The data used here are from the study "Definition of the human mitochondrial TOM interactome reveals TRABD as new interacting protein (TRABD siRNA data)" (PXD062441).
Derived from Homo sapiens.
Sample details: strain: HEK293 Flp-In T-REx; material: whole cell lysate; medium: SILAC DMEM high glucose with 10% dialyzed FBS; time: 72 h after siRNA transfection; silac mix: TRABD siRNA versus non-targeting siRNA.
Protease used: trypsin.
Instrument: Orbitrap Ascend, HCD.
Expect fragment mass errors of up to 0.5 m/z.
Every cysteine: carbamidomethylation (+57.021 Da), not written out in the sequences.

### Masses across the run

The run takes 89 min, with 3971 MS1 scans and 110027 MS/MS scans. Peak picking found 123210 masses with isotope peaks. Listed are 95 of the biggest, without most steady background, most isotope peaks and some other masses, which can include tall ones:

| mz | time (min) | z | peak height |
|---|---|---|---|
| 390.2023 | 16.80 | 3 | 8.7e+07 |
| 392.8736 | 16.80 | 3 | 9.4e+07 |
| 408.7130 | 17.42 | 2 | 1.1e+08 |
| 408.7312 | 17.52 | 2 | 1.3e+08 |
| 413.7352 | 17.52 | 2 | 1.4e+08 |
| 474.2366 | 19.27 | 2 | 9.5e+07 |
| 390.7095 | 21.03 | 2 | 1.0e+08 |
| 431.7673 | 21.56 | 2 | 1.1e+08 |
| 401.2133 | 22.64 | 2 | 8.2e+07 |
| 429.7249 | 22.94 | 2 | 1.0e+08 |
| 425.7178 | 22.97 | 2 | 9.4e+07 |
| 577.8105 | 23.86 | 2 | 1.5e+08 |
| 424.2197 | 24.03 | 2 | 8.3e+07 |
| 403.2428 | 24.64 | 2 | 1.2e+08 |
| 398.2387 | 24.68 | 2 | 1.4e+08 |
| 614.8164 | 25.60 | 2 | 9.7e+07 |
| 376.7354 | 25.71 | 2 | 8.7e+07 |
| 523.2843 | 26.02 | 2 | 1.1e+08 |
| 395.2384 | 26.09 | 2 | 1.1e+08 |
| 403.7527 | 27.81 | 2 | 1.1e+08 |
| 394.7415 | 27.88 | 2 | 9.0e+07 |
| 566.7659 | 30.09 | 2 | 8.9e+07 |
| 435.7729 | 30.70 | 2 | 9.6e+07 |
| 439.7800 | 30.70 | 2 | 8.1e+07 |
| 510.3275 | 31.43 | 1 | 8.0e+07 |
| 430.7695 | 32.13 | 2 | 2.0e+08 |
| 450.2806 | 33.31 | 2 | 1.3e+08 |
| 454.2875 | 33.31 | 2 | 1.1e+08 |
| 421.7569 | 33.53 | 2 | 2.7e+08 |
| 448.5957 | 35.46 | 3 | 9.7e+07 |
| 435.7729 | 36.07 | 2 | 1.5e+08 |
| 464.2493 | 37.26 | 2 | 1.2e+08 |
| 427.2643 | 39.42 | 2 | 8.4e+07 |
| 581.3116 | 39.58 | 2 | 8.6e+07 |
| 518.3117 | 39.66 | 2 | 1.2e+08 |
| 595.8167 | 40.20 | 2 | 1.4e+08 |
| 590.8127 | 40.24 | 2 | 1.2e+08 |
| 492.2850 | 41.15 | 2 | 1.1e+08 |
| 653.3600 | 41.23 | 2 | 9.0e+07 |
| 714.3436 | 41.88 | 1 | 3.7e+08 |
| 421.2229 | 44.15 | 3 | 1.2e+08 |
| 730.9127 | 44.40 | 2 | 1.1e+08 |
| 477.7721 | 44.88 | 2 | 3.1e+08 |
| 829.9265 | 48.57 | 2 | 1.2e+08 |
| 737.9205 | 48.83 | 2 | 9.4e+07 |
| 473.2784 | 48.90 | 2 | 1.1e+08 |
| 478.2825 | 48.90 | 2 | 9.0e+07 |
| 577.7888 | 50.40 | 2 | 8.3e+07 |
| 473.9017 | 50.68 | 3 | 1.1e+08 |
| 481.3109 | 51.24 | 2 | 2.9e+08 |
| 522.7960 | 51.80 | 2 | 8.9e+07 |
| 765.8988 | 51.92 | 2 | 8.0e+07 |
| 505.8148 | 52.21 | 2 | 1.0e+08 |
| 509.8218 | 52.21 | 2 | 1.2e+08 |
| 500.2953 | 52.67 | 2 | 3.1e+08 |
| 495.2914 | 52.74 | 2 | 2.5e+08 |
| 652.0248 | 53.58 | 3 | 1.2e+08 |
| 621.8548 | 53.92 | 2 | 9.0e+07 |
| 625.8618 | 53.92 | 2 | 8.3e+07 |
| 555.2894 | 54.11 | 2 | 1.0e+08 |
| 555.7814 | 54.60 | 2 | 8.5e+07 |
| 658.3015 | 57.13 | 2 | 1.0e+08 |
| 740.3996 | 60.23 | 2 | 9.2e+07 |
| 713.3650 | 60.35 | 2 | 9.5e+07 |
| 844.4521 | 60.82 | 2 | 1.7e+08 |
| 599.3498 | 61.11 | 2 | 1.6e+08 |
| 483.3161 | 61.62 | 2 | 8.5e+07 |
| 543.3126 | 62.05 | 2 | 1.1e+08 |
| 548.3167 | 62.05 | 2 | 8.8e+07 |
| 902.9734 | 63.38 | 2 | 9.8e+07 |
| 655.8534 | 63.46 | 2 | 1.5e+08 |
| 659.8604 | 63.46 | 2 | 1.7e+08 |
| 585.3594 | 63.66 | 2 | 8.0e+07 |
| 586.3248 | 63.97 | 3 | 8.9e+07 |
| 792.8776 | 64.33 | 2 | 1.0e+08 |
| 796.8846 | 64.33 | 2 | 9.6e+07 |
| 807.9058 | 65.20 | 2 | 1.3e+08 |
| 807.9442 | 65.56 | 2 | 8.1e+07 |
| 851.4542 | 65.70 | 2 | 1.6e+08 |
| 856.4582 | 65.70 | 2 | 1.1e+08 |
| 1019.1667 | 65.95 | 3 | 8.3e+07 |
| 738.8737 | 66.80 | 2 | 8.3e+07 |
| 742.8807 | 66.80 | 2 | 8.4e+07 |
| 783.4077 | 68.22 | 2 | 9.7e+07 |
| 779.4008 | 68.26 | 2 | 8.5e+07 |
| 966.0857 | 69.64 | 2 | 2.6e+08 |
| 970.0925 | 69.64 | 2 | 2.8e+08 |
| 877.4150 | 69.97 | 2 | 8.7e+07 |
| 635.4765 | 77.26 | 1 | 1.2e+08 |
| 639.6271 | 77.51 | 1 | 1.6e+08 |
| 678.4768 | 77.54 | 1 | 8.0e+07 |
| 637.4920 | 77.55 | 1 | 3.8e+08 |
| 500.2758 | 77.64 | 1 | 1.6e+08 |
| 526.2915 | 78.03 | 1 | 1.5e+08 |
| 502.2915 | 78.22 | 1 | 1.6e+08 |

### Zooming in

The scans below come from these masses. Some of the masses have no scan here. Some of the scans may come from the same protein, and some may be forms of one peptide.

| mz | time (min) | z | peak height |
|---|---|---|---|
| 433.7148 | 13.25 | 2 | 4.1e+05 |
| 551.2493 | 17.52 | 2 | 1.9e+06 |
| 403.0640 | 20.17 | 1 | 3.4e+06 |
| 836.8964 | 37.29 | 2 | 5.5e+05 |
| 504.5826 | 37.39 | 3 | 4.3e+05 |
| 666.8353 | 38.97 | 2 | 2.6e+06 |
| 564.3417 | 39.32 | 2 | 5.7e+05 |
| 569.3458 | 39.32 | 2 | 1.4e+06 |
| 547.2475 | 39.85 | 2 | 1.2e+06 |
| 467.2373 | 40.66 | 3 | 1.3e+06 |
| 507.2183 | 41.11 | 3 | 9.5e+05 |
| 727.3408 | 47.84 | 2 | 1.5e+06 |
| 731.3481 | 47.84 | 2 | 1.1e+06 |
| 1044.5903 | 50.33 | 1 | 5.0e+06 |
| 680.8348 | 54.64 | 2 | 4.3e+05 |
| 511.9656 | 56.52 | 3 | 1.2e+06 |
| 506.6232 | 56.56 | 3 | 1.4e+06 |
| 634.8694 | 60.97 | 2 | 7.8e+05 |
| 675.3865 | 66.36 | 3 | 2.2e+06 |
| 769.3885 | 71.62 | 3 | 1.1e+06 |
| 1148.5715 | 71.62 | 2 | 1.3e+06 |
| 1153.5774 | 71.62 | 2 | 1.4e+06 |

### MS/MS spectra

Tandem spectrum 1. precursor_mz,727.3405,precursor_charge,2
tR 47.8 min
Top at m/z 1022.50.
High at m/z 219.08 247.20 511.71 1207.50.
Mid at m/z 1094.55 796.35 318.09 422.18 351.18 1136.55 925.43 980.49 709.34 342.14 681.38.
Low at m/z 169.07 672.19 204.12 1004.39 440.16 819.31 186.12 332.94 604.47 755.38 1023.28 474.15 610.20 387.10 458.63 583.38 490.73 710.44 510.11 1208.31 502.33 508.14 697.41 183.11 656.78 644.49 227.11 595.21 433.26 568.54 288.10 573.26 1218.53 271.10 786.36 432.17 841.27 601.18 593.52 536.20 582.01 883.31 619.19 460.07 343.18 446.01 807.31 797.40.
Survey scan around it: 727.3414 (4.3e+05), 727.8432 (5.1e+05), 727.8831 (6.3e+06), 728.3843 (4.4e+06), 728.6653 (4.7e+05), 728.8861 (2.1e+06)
Suggested sequence: VFANPEDCVAFGK
Chance of being right: 99%
Interpreted peaks:
204.12 y2 +GK
351.18 y3 +F
422.18 y4 +A
681.38 y6 +CV
796.35 y7 +D
925.43 y8 +E
1022.50 y9 +P
511.71 y9^2+
1136.55 y10 +N
1207.50 y11 +A
247.20 b2 +VF
318.09 b3 +A
432.17 b4 +N
186.12 y2-18
755.38 b7-18
219.08 a2
1004.39 y9-18 or a9
797.40 y7 iso1
1208.31 y11 iso1

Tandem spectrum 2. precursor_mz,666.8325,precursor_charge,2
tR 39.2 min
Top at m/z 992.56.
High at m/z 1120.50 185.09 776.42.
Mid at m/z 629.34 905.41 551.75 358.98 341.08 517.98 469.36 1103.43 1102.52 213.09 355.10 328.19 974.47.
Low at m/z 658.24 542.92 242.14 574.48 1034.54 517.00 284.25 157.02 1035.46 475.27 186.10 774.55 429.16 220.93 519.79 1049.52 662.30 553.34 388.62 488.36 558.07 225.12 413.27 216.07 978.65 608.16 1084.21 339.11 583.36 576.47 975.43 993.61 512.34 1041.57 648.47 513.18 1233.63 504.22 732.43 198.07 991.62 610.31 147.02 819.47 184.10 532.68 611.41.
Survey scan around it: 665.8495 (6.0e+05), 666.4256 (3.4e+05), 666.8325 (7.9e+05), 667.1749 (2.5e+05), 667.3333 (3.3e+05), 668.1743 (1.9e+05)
Suggested sequence: VLQSEFCNAVR[Label:13C(6)15N(4)]
Chance of being right: 99%
Interpreted peaks:
284.25 y2 +VR[Label:13C(6)15N(4)]
355.10 y3 +A
469.36 y4 +N
629.34 y5 +C
776.42 y6 +F
905.41 y7 +E
992.56 y8 +S
1120.50 y9 +Q
1233.63 y10 +L
213.09 b2 +VL
341.08 b3 +Q
1049.52 b9
974.47 y8-18
1102.52 y9-18
1103.43 y9-17
551.75 y9-18^2+
185.09 y1 or a2
993.61 y8 iso1

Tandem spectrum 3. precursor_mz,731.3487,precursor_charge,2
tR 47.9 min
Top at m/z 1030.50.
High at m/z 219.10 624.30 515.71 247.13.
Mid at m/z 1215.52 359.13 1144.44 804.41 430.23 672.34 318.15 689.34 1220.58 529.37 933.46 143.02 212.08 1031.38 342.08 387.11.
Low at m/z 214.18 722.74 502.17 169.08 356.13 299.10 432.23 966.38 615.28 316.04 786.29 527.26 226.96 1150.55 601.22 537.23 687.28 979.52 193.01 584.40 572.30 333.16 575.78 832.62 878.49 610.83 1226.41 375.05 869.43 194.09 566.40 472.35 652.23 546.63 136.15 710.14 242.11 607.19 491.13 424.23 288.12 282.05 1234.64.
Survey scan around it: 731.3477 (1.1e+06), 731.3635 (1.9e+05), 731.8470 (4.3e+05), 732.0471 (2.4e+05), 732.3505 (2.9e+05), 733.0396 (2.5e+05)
Against scan 1, the neutral mass is about 8.02 Da heavier. Shared peaks include scan 1's b2, b3 and b4. Moved by the same mass: that scan's y2 to 212.08, y3 to 359.13, y4 to 430.23, y6 to 689.34, y7 to 804.41.
Suggested sequence: VFANPEDCVAFGK[Label:13C(6)15N(2)]
Chance of being right: 99%
Interpreted peaks:
212.08 y2 +GK[Label:13C(6)15N(2)]
359.13 y3 +F
430.23 y4 +A
689.34 y6 +CV
804.41 y7 +D
1030.50 y9 +PE
515.71 y9^2+
1144.44 y10 +N
1215.52 y11 +A
247.13 b2 +VF
318.15 b3 +A
432.23 b4 +N
342.08 y3-17
672.34 y6-17
786.29 y7-18
219.10 a2
529.37 y5 or b5
933.46 y8 or b8
1031.38 y9 iso1

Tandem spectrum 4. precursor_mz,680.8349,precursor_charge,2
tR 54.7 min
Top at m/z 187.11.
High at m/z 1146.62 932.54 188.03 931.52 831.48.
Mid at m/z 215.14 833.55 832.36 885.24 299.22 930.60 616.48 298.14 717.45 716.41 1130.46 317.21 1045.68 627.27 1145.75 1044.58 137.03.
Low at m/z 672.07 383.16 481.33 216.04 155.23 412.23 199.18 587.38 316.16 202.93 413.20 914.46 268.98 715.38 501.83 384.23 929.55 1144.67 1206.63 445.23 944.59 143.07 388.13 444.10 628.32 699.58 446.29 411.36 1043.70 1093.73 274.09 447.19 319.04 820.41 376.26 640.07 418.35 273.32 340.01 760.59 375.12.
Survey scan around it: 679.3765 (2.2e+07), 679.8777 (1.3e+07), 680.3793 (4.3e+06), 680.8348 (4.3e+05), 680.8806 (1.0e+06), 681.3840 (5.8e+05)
Suggested sequence: TEEGLGFNIMGGK[Label:13C(6)15N(2)]
Chance of being right: 70%
Other possibilities: KGDEVDGVDEVAK (5%)
Interpreted peaks, assuming the first:
155.23 y1 +K[Label:13C(6)15N(2)]
268.98 y3 +GG
627.27 y6 +NIM
831.48 y8 +GF
944.59 y9 +L
1130.46 y11 +EG
587.38 b6
1206.63 b12
137.03 y1-18
383.16 y4-17
716.41 b7-18
202.93 a2
820.41 a8
672.07 prec-18^2+
832.36 y8 iso1

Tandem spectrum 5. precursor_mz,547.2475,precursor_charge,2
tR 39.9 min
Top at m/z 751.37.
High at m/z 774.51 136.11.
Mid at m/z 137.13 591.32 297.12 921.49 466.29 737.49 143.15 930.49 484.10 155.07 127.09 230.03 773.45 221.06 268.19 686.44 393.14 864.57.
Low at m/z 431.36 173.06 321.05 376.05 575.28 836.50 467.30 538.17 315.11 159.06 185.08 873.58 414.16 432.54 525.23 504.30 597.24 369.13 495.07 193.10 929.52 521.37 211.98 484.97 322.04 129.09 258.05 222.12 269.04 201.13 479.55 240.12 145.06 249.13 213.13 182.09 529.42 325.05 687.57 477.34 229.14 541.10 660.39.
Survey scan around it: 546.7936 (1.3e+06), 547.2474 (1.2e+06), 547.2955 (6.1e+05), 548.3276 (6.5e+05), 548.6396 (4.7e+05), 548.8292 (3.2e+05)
Suggested sequence: GDGLCCYLK[Label:13C(6)15N(2)]
Chance of being right: 99%
Interpreted peaks:
268.19 y2 +LK[Label:13C(6)15N(2)]
431.36 y3 +Y
591.32 y4 +C
751.37 y5 +C
864.57 y6 +L
921.49 y7 +G
173.06 b2 +GD
230.03 b3 +G
211.98 b3-18
145.06 a2
155.07 b2-18 or y1
136.11 imm. Y

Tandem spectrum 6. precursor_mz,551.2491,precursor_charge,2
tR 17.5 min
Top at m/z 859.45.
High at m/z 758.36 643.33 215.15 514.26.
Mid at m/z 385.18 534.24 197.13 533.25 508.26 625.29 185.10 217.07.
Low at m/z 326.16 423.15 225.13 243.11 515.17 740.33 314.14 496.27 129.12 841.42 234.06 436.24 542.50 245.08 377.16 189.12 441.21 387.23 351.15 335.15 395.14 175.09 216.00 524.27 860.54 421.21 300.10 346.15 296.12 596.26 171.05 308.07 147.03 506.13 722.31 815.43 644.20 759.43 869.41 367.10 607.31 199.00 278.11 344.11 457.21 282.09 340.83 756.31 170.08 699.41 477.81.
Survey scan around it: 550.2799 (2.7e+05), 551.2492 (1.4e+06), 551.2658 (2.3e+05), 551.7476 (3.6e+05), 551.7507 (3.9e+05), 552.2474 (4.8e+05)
Suggested sequence: ELTDEEAER[Label:13C(6)15N(4)]
Chance of being right: 99%
Interpreted peaks:
185.10 y1 +R[Label:13C(6)15N(4)]
314.14 y2 +E
385.18 y3 +A
514.26 y4 +E
643.33 y5 +E
758.36 y6 +D
859.45 y7 +T
243.11 b2 +EL
344.11 b3 +T
296.12 y2-18
496.27 y4-18
625.29 y5-18
740.33 y6-18
841.42 y7-18
225.13 b2-18
326.16 b3-18
441.21 b4-18
215.15 a2
515.17 y4 iso1
644.20 y5 iso1
759.43 y6 iso1
860.54 y7 iso1

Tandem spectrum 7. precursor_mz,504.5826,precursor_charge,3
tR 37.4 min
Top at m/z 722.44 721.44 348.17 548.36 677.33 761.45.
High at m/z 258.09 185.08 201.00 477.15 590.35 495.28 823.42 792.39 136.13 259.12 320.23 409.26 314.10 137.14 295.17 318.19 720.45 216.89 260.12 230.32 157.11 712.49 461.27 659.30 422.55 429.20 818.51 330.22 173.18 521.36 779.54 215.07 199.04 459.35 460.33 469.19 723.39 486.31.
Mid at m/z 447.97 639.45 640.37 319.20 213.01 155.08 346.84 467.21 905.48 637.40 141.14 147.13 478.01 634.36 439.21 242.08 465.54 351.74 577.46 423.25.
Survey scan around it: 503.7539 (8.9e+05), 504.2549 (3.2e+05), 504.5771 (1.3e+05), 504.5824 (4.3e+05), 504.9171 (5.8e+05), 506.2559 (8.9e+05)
Suggested sequence: QLVHELDEAEYR[Label:13C(6)15N(4)]
Chance of being right: 99%
Interpreted peaks:
185.08 y1 +R[Label:13C(6)15N(4)]
348.17 y2 +Y
477.15 y3 +E
548.36 y4 +A
677.33 y5 +E
792.39 y6 +D
905.48 y7 +L
242.08 b2 +QL
720.45 b6
330.22 y2-18
577.46 y9-18^2+
351.74 b6-18^2+
136.13 imm. Y
478.01 y3 iso1

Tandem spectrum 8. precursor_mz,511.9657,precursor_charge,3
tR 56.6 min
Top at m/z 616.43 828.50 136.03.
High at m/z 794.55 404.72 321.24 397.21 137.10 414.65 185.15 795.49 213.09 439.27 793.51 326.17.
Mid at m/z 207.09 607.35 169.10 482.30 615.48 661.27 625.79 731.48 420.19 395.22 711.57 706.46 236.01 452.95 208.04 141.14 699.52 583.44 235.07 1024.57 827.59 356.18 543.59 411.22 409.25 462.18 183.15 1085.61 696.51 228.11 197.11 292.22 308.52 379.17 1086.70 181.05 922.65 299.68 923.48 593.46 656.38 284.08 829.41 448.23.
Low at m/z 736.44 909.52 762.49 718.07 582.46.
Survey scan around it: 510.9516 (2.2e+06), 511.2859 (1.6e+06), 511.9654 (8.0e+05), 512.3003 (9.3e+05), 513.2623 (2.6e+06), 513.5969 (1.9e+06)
Suggested sequence: APLDIPVPDPVK[Label:13C(6)15N(2)]EK[Label:13C(6)15N(2)]
Chance of being right: 99%
Interpreted peaks:
284.08 y2 +EK[Label:13C(6)15N(2)]
420.19 y3 +K[Label:13C(6)15N(2)]
616.43 y5 +PV
731.48 y6 +D
828.50 y7 +P
414.65 y7^2+
1024.57 y9 +PV
169.10 b2 +AP
397.21 b4 +LD
607.35 b6 +IP
706.46 b7 +V
625.79 b12^2+
909.52 y8-18
379.17 b4-18
141.14 a2
482.30 a5 or y13-18^3+
829.41 y7 iso1

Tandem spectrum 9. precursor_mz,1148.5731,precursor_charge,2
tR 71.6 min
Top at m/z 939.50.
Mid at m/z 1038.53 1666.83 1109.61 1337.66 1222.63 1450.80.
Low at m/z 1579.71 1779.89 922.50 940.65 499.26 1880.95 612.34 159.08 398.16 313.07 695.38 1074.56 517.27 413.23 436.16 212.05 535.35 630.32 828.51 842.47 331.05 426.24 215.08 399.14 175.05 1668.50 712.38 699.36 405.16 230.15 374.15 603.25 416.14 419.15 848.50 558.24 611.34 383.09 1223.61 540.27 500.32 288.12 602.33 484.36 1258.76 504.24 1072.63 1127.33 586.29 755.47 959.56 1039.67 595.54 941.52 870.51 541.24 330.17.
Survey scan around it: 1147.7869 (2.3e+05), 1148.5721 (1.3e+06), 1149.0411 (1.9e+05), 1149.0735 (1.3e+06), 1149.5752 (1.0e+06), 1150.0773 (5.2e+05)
Suggested sequence: WTQTLSELDLAVPFCVNFR
Chance of being right: 99%
Interpreted peaks:
175.05 y1 +R
436.16 y3 +NF
535.35 y4 +V
695.38 y5 +C
842.47 y6 +F
939.50 y7 +P
1038.53 y8 +V
1109.61 y9 +A
1222.63 y10 +L
1337.66 y11 +D
1450.80 y12 +L
1579.71 y13 +E
1666.83 y14 +S
1779.89 y15 +L
1880.95 y16 +T
288.12 b2 +WT
416.14 b3 +Q
630.32 b5 +TL
959.56 b8 +SEL
1074.56 b9 +D
1258.76 b11 +LA
419.15 y3-17
922.50 y7-17
398.16 b3-18
499.26 b4-18
612.34 b5-18
699.36 b6-18
828.51 b7-18
602.33 a5
940.65 y7 iso1
1039.67 y8 iso1
1223.61 y10 iso1

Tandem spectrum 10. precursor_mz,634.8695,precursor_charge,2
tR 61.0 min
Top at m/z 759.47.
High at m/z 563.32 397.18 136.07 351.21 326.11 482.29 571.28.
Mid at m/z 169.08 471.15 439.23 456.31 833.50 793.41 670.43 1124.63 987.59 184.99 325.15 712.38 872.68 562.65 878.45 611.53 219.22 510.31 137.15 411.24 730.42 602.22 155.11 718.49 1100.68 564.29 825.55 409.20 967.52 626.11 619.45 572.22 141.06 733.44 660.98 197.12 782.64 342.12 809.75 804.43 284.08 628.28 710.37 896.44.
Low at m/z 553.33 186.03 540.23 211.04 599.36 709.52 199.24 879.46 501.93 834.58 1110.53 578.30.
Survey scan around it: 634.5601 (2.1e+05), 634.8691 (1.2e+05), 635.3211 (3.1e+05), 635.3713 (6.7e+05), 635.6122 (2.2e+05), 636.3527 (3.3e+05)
Relative to scan 8, this peptide measures about 265.15 Da lighter. Shared peaks include scan 8's b2 and b4. Shifted by that mass: that scan's y3 to 155.11 (y1 here), y5 to 351.21 (y3 here), y7 to 563.32 (y5 here), y9 to 759.47 (y7 here).
Suggested sequence: APLDIPVPDPVK[Label:13C(6)15N(2)]
Chance of being right: 99%
Interpreted peaks:
155.11 y1 +K[Label:13C(6)15N(2)]
351.21 y3 +PV
563.32 y5 +PD
759.47 y7 +PV
987.59 y9 +DI
1100.68 y10 +L
599.36 y11^2+ +P
169.08 b2 +AP
397.18 b4 +LD
510.31 b5 +I
141.06 a2
482.29 a5
626.11 prec-18^2+
564.29 y5 iso1

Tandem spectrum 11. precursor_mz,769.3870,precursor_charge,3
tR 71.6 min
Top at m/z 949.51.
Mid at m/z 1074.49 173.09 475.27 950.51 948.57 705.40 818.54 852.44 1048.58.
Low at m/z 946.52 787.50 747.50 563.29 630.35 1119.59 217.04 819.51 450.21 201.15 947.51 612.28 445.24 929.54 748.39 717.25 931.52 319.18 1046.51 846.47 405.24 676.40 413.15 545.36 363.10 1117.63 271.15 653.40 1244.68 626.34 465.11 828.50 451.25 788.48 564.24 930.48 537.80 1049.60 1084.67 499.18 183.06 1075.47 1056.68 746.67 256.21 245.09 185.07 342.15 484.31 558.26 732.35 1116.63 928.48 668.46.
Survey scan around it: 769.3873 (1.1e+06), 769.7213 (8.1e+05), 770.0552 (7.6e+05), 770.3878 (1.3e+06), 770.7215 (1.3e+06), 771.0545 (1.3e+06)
Relative to scan 9, this peptide measures about 10.01 Da heavier. Shared peaks include that scan's b5 and b9. Moved by the same mass: scan 9's y1 to 185.07, y4 to 545.36, y5 to 705.40, y6 to 852.44, y7 to 949.51.
Suggested sequence: WTQTLSELDLAVPFCVNFR[Label:13C(6)15N(4)]
Chance of being right: 99%
Interpreted peaks:
185.07 y1 +R[Label:13C(6)15N(4)]
545.36 y4 +VNF
705.40 y5 +C
852.44 y6 +F
949.51 y7 +P
475.27 y7^2+
1048.58 y8 +V
1119.59 y9 +A
630.35 b5
846.47 b7 +SE
1074.49 b9 +LD
537.80 b9^2+
828.50 b7-18
950.51 y7 iso1
1049.60 y8 iso1
1075.47 b9 iso1

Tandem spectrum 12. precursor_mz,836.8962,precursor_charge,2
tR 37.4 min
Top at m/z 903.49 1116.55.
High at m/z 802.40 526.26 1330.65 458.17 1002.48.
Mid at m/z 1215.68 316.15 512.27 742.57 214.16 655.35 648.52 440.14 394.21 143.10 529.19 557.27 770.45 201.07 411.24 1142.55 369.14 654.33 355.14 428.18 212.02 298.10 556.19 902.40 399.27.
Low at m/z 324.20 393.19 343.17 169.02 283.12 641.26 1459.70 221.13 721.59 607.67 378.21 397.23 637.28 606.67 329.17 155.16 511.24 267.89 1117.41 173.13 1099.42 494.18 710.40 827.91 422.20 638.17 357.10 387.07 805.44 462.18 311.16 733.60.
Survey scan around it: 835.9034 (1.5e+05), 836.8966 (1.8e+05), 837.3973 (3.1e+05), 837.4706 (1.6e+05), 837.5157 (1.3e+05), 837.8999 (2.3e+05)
Suggested sequence: AAAEDVNVTFEDQQK[Label:13C(6)15N(2)]
Chance of being right: 99%
Interpreted peaks:
155.16 y1 +K[Label:13C(6)15N(2)]
283.12 y2 +Q
411.24 y3 +Q
526.26 y4 +D
655.35 y5 +E
802.40 y6 +F
903.49 y7 +T
1002.48 y8 +V
1116.55 y9 +N
1215.68 y10 +V
1330.65 y11 +D
1459.70 y12 +E
143.10 b2 +AA
214.16 b3 +A
343.17 b4 +E
458.17 b5 +D
557.27 b6 +V
770.45 b8 +NV
393.19 y3-18
394.21 y3-17
637.28 y5-18
1099.42 y9-17
440.14 b5-18
654.33 b7-17
529.19 a6
827.91 prec-18^2+
1117.41 y9 iso1

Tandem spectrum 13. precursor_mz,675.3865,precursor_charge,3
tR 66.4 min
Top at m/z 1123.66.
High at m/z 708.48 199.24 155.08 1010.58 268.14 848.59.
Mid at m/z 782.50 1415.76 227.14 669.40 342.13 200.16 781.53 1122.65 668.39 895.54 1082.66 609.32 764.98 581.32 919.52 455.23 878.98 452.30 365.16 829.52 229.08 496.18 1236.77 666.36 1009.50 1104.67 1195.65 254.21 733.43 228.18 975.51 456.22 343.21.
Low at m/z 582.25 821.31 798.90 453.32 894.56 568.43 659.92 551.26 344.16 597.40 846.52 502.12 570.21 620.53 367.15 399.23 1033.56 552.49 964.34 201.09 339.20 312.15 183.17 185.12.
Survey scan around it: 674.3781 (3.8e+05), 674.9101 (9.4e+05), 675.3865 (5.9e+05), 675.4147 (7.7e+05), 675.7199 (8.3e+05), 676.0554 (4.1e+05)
Suggested sequence: PGIVELPTLEELK[Label:13C(6)15N(2)]VDEVK[Label:13C(6)15N(2)]
Chance of being right: 99%
Interpreted peaks:
254.21 y2 +VK[Label:13C(6)15N(2)]
597.40 y5 +VDE
733.43 y6 +K[Label:13C(6)15N(2)]
846.52 y7 +L
975.51 y8 +E
1104.67 y9 +E
659.92 y11^2+ +TL
1415.76 y12 +P
708.48 y12^2+
764.98 y13^2+ +L
878.98 y15^2+ +VE
964.34 y17^2+ +GI
268.14 b3 +PGI
367.15 b4 +V
496.18 b5 +E
365.16 y3-18
183.17 y3-18^2+
339.20 a4
155.08 y1 or b2
609.32 b6 or y10^2+
829.52 y14^2+ or y7-17
669.40 prec-18^3+

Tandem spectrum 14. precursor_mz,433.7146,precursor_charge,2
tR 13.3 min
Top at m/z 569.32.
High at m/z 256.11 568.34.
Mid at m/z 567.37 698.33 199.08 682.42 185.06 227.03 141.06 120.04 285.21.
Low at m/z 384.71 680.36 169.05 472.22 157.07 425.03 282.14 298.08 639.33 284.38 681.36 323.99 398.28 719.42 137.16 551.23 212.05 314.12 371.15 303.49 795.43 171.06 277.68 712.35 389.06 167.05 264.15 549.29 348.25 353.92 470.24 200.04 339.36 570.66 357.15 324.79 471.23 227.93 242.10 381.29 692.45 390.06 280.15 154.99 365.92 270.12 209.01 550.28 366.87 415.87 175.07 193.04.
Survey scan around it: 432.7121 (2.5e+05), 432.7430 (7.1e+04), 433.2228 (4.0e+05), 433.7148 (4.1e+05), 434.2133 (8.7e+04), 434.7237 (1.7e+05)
Suggested sequence: APEPTDAR[Label:13C(6)15N(4)]
Chance of being right: 99%
Interpreted peaks:
185.06 y1 +R[Label:13C(6)15N(4)]
256.11 y2 +A
371.15 y3 +D
472.22 y4 +T
569.32 y5 +P
285.21 y5^2+
698.33 y6 +E
795.43 y7 +P
169.05 b2 +AP
298.08 b3 +E
682.42 b7
167.05 y1-18
551.23 y5-18
680.36 y6-18
280.15 b3-18
141.06 a2
270.12 a3

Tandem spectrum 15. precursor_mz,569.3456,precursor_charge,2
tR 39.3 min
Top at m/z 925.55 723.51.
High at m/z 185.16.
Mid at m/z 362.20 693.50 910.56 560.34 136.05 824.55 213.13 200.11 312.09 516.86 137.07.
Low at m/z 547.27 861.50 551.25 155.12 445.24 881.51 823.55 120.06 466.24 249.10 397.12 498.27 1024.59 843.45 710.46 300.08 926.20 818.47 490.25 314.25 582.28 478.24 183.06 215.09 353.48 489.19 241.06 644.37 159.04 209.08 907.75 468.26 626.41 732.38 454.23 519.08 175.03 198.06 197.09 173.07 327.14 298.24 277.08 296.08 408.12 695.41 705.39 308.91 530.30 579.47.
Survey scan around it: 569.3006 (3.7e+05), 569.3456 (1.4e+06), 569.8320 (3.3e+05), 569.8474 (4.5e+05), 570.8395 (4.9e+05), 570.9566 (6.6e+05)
Suggested sequence: IVTTPQTVLR[Label:13C(6)15N(4)]
Chance of being right: 99%
Interpreted peaks:
298.24 y2 +LR[Label:13C(6)15N(4)]
498.27 y4 +TV
626.41 y5 +Q
723.51 y6 +P
362.20 y6^2+
824.55 y7 +T
925.55 y8 +T
1024.59 y9 +V
213.13 b2 +IV
314.25 b3 +T
705.39 y6-18
823.55 b8-17
185.16 y1 or a2
560.34 prec-18^2+

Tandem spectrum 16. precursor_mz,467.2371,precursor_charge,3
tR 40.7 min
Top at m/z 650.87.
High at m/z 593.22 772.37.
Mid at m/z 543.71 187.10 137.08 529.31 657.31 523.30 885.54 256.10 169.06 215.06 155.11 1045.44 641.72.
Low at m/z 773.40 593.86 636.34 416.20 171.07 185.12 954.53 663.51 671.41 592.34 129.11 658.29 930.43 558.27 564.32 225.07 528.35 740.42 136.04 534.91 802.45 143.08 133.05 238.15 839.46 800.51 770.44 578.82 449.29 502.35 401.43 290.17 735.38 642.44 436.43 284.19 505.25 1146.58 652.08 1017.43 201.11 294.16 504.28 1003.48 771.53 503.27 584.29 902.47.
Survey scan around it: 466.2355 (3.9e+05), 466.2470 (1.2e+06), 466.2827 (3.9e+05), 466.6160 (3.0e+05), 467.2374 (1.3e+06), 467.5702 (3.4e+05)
Suggested sequence: VDVFR[Label:13C(6)15N(4)]EDLCTK[Label:13C(6)15N(2)]
Chance of being right: 99%
Interpreted peaks:
155.11 y1 +K[Label:13C(6)15N(2)]
256.10 y2 +T
416.20 y3 +C
529.31 y4 +L
543.71 y8^2+
593.22 y9^2+ +V
650.87 y10^2+ +D
215.06 b2 +VD
436.43 b7^2+
137.08 y1-18
238.15 y2-18
641.72 y10-18^2+
187.10 a2

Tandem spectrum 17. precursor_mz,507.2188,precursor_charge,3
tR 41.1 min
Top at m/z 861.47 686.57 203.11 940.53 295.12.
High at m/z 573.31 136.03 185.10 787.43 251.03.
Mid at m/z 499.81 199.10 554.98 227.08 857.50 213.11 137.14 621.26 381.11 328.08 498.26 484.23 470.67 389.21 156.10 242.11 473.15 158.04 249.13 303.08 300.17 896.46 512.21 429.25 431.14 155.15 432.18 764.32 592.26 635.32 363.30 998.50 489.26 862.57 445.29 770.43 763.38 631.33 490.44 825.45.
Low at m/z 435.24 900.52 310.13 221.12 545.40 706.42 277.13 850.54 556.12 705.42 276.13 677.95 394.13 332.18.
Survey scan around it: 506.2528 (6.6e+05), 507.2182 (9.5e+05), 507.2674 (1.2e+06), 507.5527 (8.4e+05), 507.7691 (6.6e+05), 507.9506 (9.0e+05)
Suggested sequence: FMDQHPEMDFSK[Label:13C(6)15N(2)]
Chance of being right: 99%
Interpreted peaks:
155.15 y1 +K[Label:13C(6)15N(2)]
242.11 y2 +S
389.21 y3 +F
635.32 y5 +MD
764.32 y6 +E
861.47 y7 +P
431.14 y7^2+
998.50 y8 +H
621.26 y10^2+ +DQ
686.57 y11^2+ +M
394.13 b3 +FMD
251.03 a2
499.81 y8^2+ or b8-18^2+
862.57 y7 iso1

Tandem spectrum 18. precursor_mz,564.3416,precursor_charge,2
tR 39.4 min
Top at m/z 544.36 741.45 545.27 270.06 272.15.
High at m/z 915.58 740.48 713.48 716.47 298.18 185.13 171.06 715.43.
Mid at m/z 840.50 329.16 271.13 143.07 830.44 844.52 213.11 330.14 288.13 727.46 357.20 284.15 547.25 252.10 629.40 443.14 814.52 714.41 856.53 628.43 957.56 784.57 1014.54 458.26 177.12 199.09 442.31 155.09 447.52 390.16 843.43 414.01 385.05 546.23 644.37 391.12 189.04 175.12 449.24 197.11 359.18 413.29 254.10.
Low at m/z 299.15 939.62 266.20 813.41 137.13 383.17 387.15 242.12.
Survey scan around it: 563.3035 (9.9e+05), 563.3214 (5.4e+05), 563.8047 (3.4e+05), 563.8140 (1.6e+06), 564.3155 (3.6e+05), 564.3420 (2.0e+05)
Relative to scan 15, this peptide measures about 10.01 Da lighter. The peaks in common include scan 15's b2. Moved by the same mass, divided by the ion's charge: that scan's y2 to 288.13, y6 to 713.48, y6^2+ to 357.20, y7 to 814.52, y8 to 915.58.
Suggested sequence: IVTTPQTVLR
Chance of being right: 99%
Interpreted peaks:
175.12 y1 +R
288.13 y2 +L
713.48 y6
357.20 y6^2+
814.52 y7 +T
915.58 y8 +T
458.26 y8^2+
1014.54 y9 +V
213.11 b2 +IV
741.45 b7
840.50 b8 +V
185.13 a2
387.15 y3 or a4
714.41 y6 iso1

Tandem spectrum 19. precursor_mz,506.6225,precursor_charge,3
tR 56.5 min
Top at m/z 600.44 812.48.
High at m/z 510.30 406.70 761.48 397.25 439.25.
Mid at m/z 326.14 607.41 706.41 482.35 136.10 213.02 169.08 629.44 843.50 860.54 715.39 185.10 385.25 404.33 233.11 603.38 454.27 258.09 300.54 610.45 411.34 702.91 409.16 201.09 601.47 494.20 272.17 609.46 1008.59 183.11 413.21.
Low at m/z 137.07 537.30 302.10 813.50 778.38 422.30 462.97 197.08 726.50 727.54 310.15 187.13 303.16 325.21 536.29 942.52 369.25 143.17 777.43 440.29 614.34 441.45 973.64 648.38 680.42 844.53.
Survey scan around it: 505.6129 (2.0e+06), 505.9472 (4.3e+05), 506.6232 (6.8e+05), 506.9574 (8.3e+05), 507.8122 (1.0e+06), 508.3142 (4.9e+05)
Compared with scan 8, the neutral mass is about 16.03 Da lighter. The peaks in common include scan 8's b2, b4, b6 and b7. Moved by the same mass, divided by the ion's charge: scan 8's y3 to 404.33, y5 to 600.44, y6 to 715.39, y7 to 812.48, y7^2+ to 406.70.
Suggested sequence: APLDIPVPDPVKEK
Chance of being right: 99%
Interpreted peaks:
404.33 y3 +KEK
600.44 y5 +PV
715.39 y6 +D
812.48 y7 +P
406.70 y7^2+
1008.59 y9 +PV
169.08 b2 +AP
397.25 b4 +LD
510.30 b5 +I
607.41 b6 +P
706.41 b7 +V
482.35 a5
601.47 y5 iso1
813.50 y7 iso1

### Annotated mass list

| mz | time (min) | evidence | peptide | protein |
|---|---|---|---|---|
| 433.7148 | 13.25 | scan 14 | APEPTDAR[Label:13C(6)15N(4)] | HTATSF1 |
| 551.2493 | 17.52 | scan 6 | ELTDEEAER[Label:13C(6)15N(4)] | NUDC |
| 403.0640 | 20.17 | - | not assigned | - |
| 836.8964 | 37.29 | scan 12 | AAAEDVNVTFEDQQK[Label:13C(6)15N(2)] | PFDN4 |
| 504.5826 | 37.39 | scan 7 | QLVHELDEAEYR[Label:13C(6)15N(4)] | PSME1 |
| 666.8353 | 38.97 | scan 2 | VLQSEFCNAVR[Label:13C(6)15N(4)] | LIN7C |
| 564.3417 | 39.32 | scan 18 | IVTTPQTVLR | MRPL21 |
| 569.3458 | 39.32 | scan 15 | IVTTPQTVLR[Label:13C(6)15N(4)] | MRPL21 |
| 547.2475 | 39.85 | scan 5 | GDGLCCYLK[Label:13C(6)15N(2)] | HTATSF1 |
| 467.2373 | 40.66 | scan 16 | VDVFR[Label:13C(6)15N(4)]EDLCTK[Label:13C(6)15N(2)] | PSME1 |
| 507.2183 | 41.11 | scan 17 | FMDQHPEMDFSK[Label:13C(6)15N(2)] | NUDC |
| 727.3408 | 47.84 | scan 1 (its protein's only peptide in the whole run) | VFANPEDCVAFGK | MGST1 (rests on one peptide) |
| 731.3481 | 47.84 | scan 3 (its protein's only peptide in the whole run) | VFANPEDCVAFGK[Label:13C(6)15N(2)] | MGST1 (rests on one peptide) |
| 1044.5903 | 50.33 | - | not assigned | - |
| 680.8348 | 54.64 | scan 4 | TEEGLGFNIMGGK[Label:13C(6)15N(2)] (uncertain) | LIN7C, if the peptide is right |
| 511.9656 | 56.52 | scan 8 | APLDIPVPDPVK[Label:13C(6)15N(2)]EK[Label:13C(6)15N(2)] | PSME1 |
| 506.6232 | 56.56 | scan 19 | APLDIPVPDPVKEK | PSME1 |
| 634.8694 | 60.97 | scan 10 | APLDIPVPDPVK[Label:13C(6)15N(2)] | PSME1 |
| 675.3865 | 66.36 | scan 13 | PGIVELPTLEELK[Label:13C(6)15N(2)]VDEVK[Label:13C(6)15N(2)] | NDUFA8 |
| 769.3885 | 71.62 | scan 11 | WTQTLSELDLAVPFCVNFR[Label:13C(6)15N(4)] | NUDC |
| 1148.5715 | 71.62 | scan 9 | WTQTLSELDLAVPFCVNFR | NUDC |
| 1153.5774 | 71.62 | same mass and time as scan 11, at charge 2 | WTQTLSELDLAVPFCVNFR[Label:13C(6)15N(4)] | NUDC |

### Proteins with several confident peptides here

- Scans 5 and 14: 2 peptides of 17S U2 SnRNP complex component HTATSF1 (HTATSF1, O43719). These scans cover residues 105-112 and 182-190 of its 755 residues.
- Scans 6, 9, 11 and 17: 3 peptides of Nuclear migration protein nudC (NUDC, Q9Y266). These scans cover residues 106-114, 174-192 and 316-327 of its 331 residues.
- Scans 7, 8, 10, 16 and 19: 4 peptides of Proteasome activator complex subunit 1 (PSME1, Q06323). These scans cover residues 14-24, 59-72 and 199-210 of its 249 residues.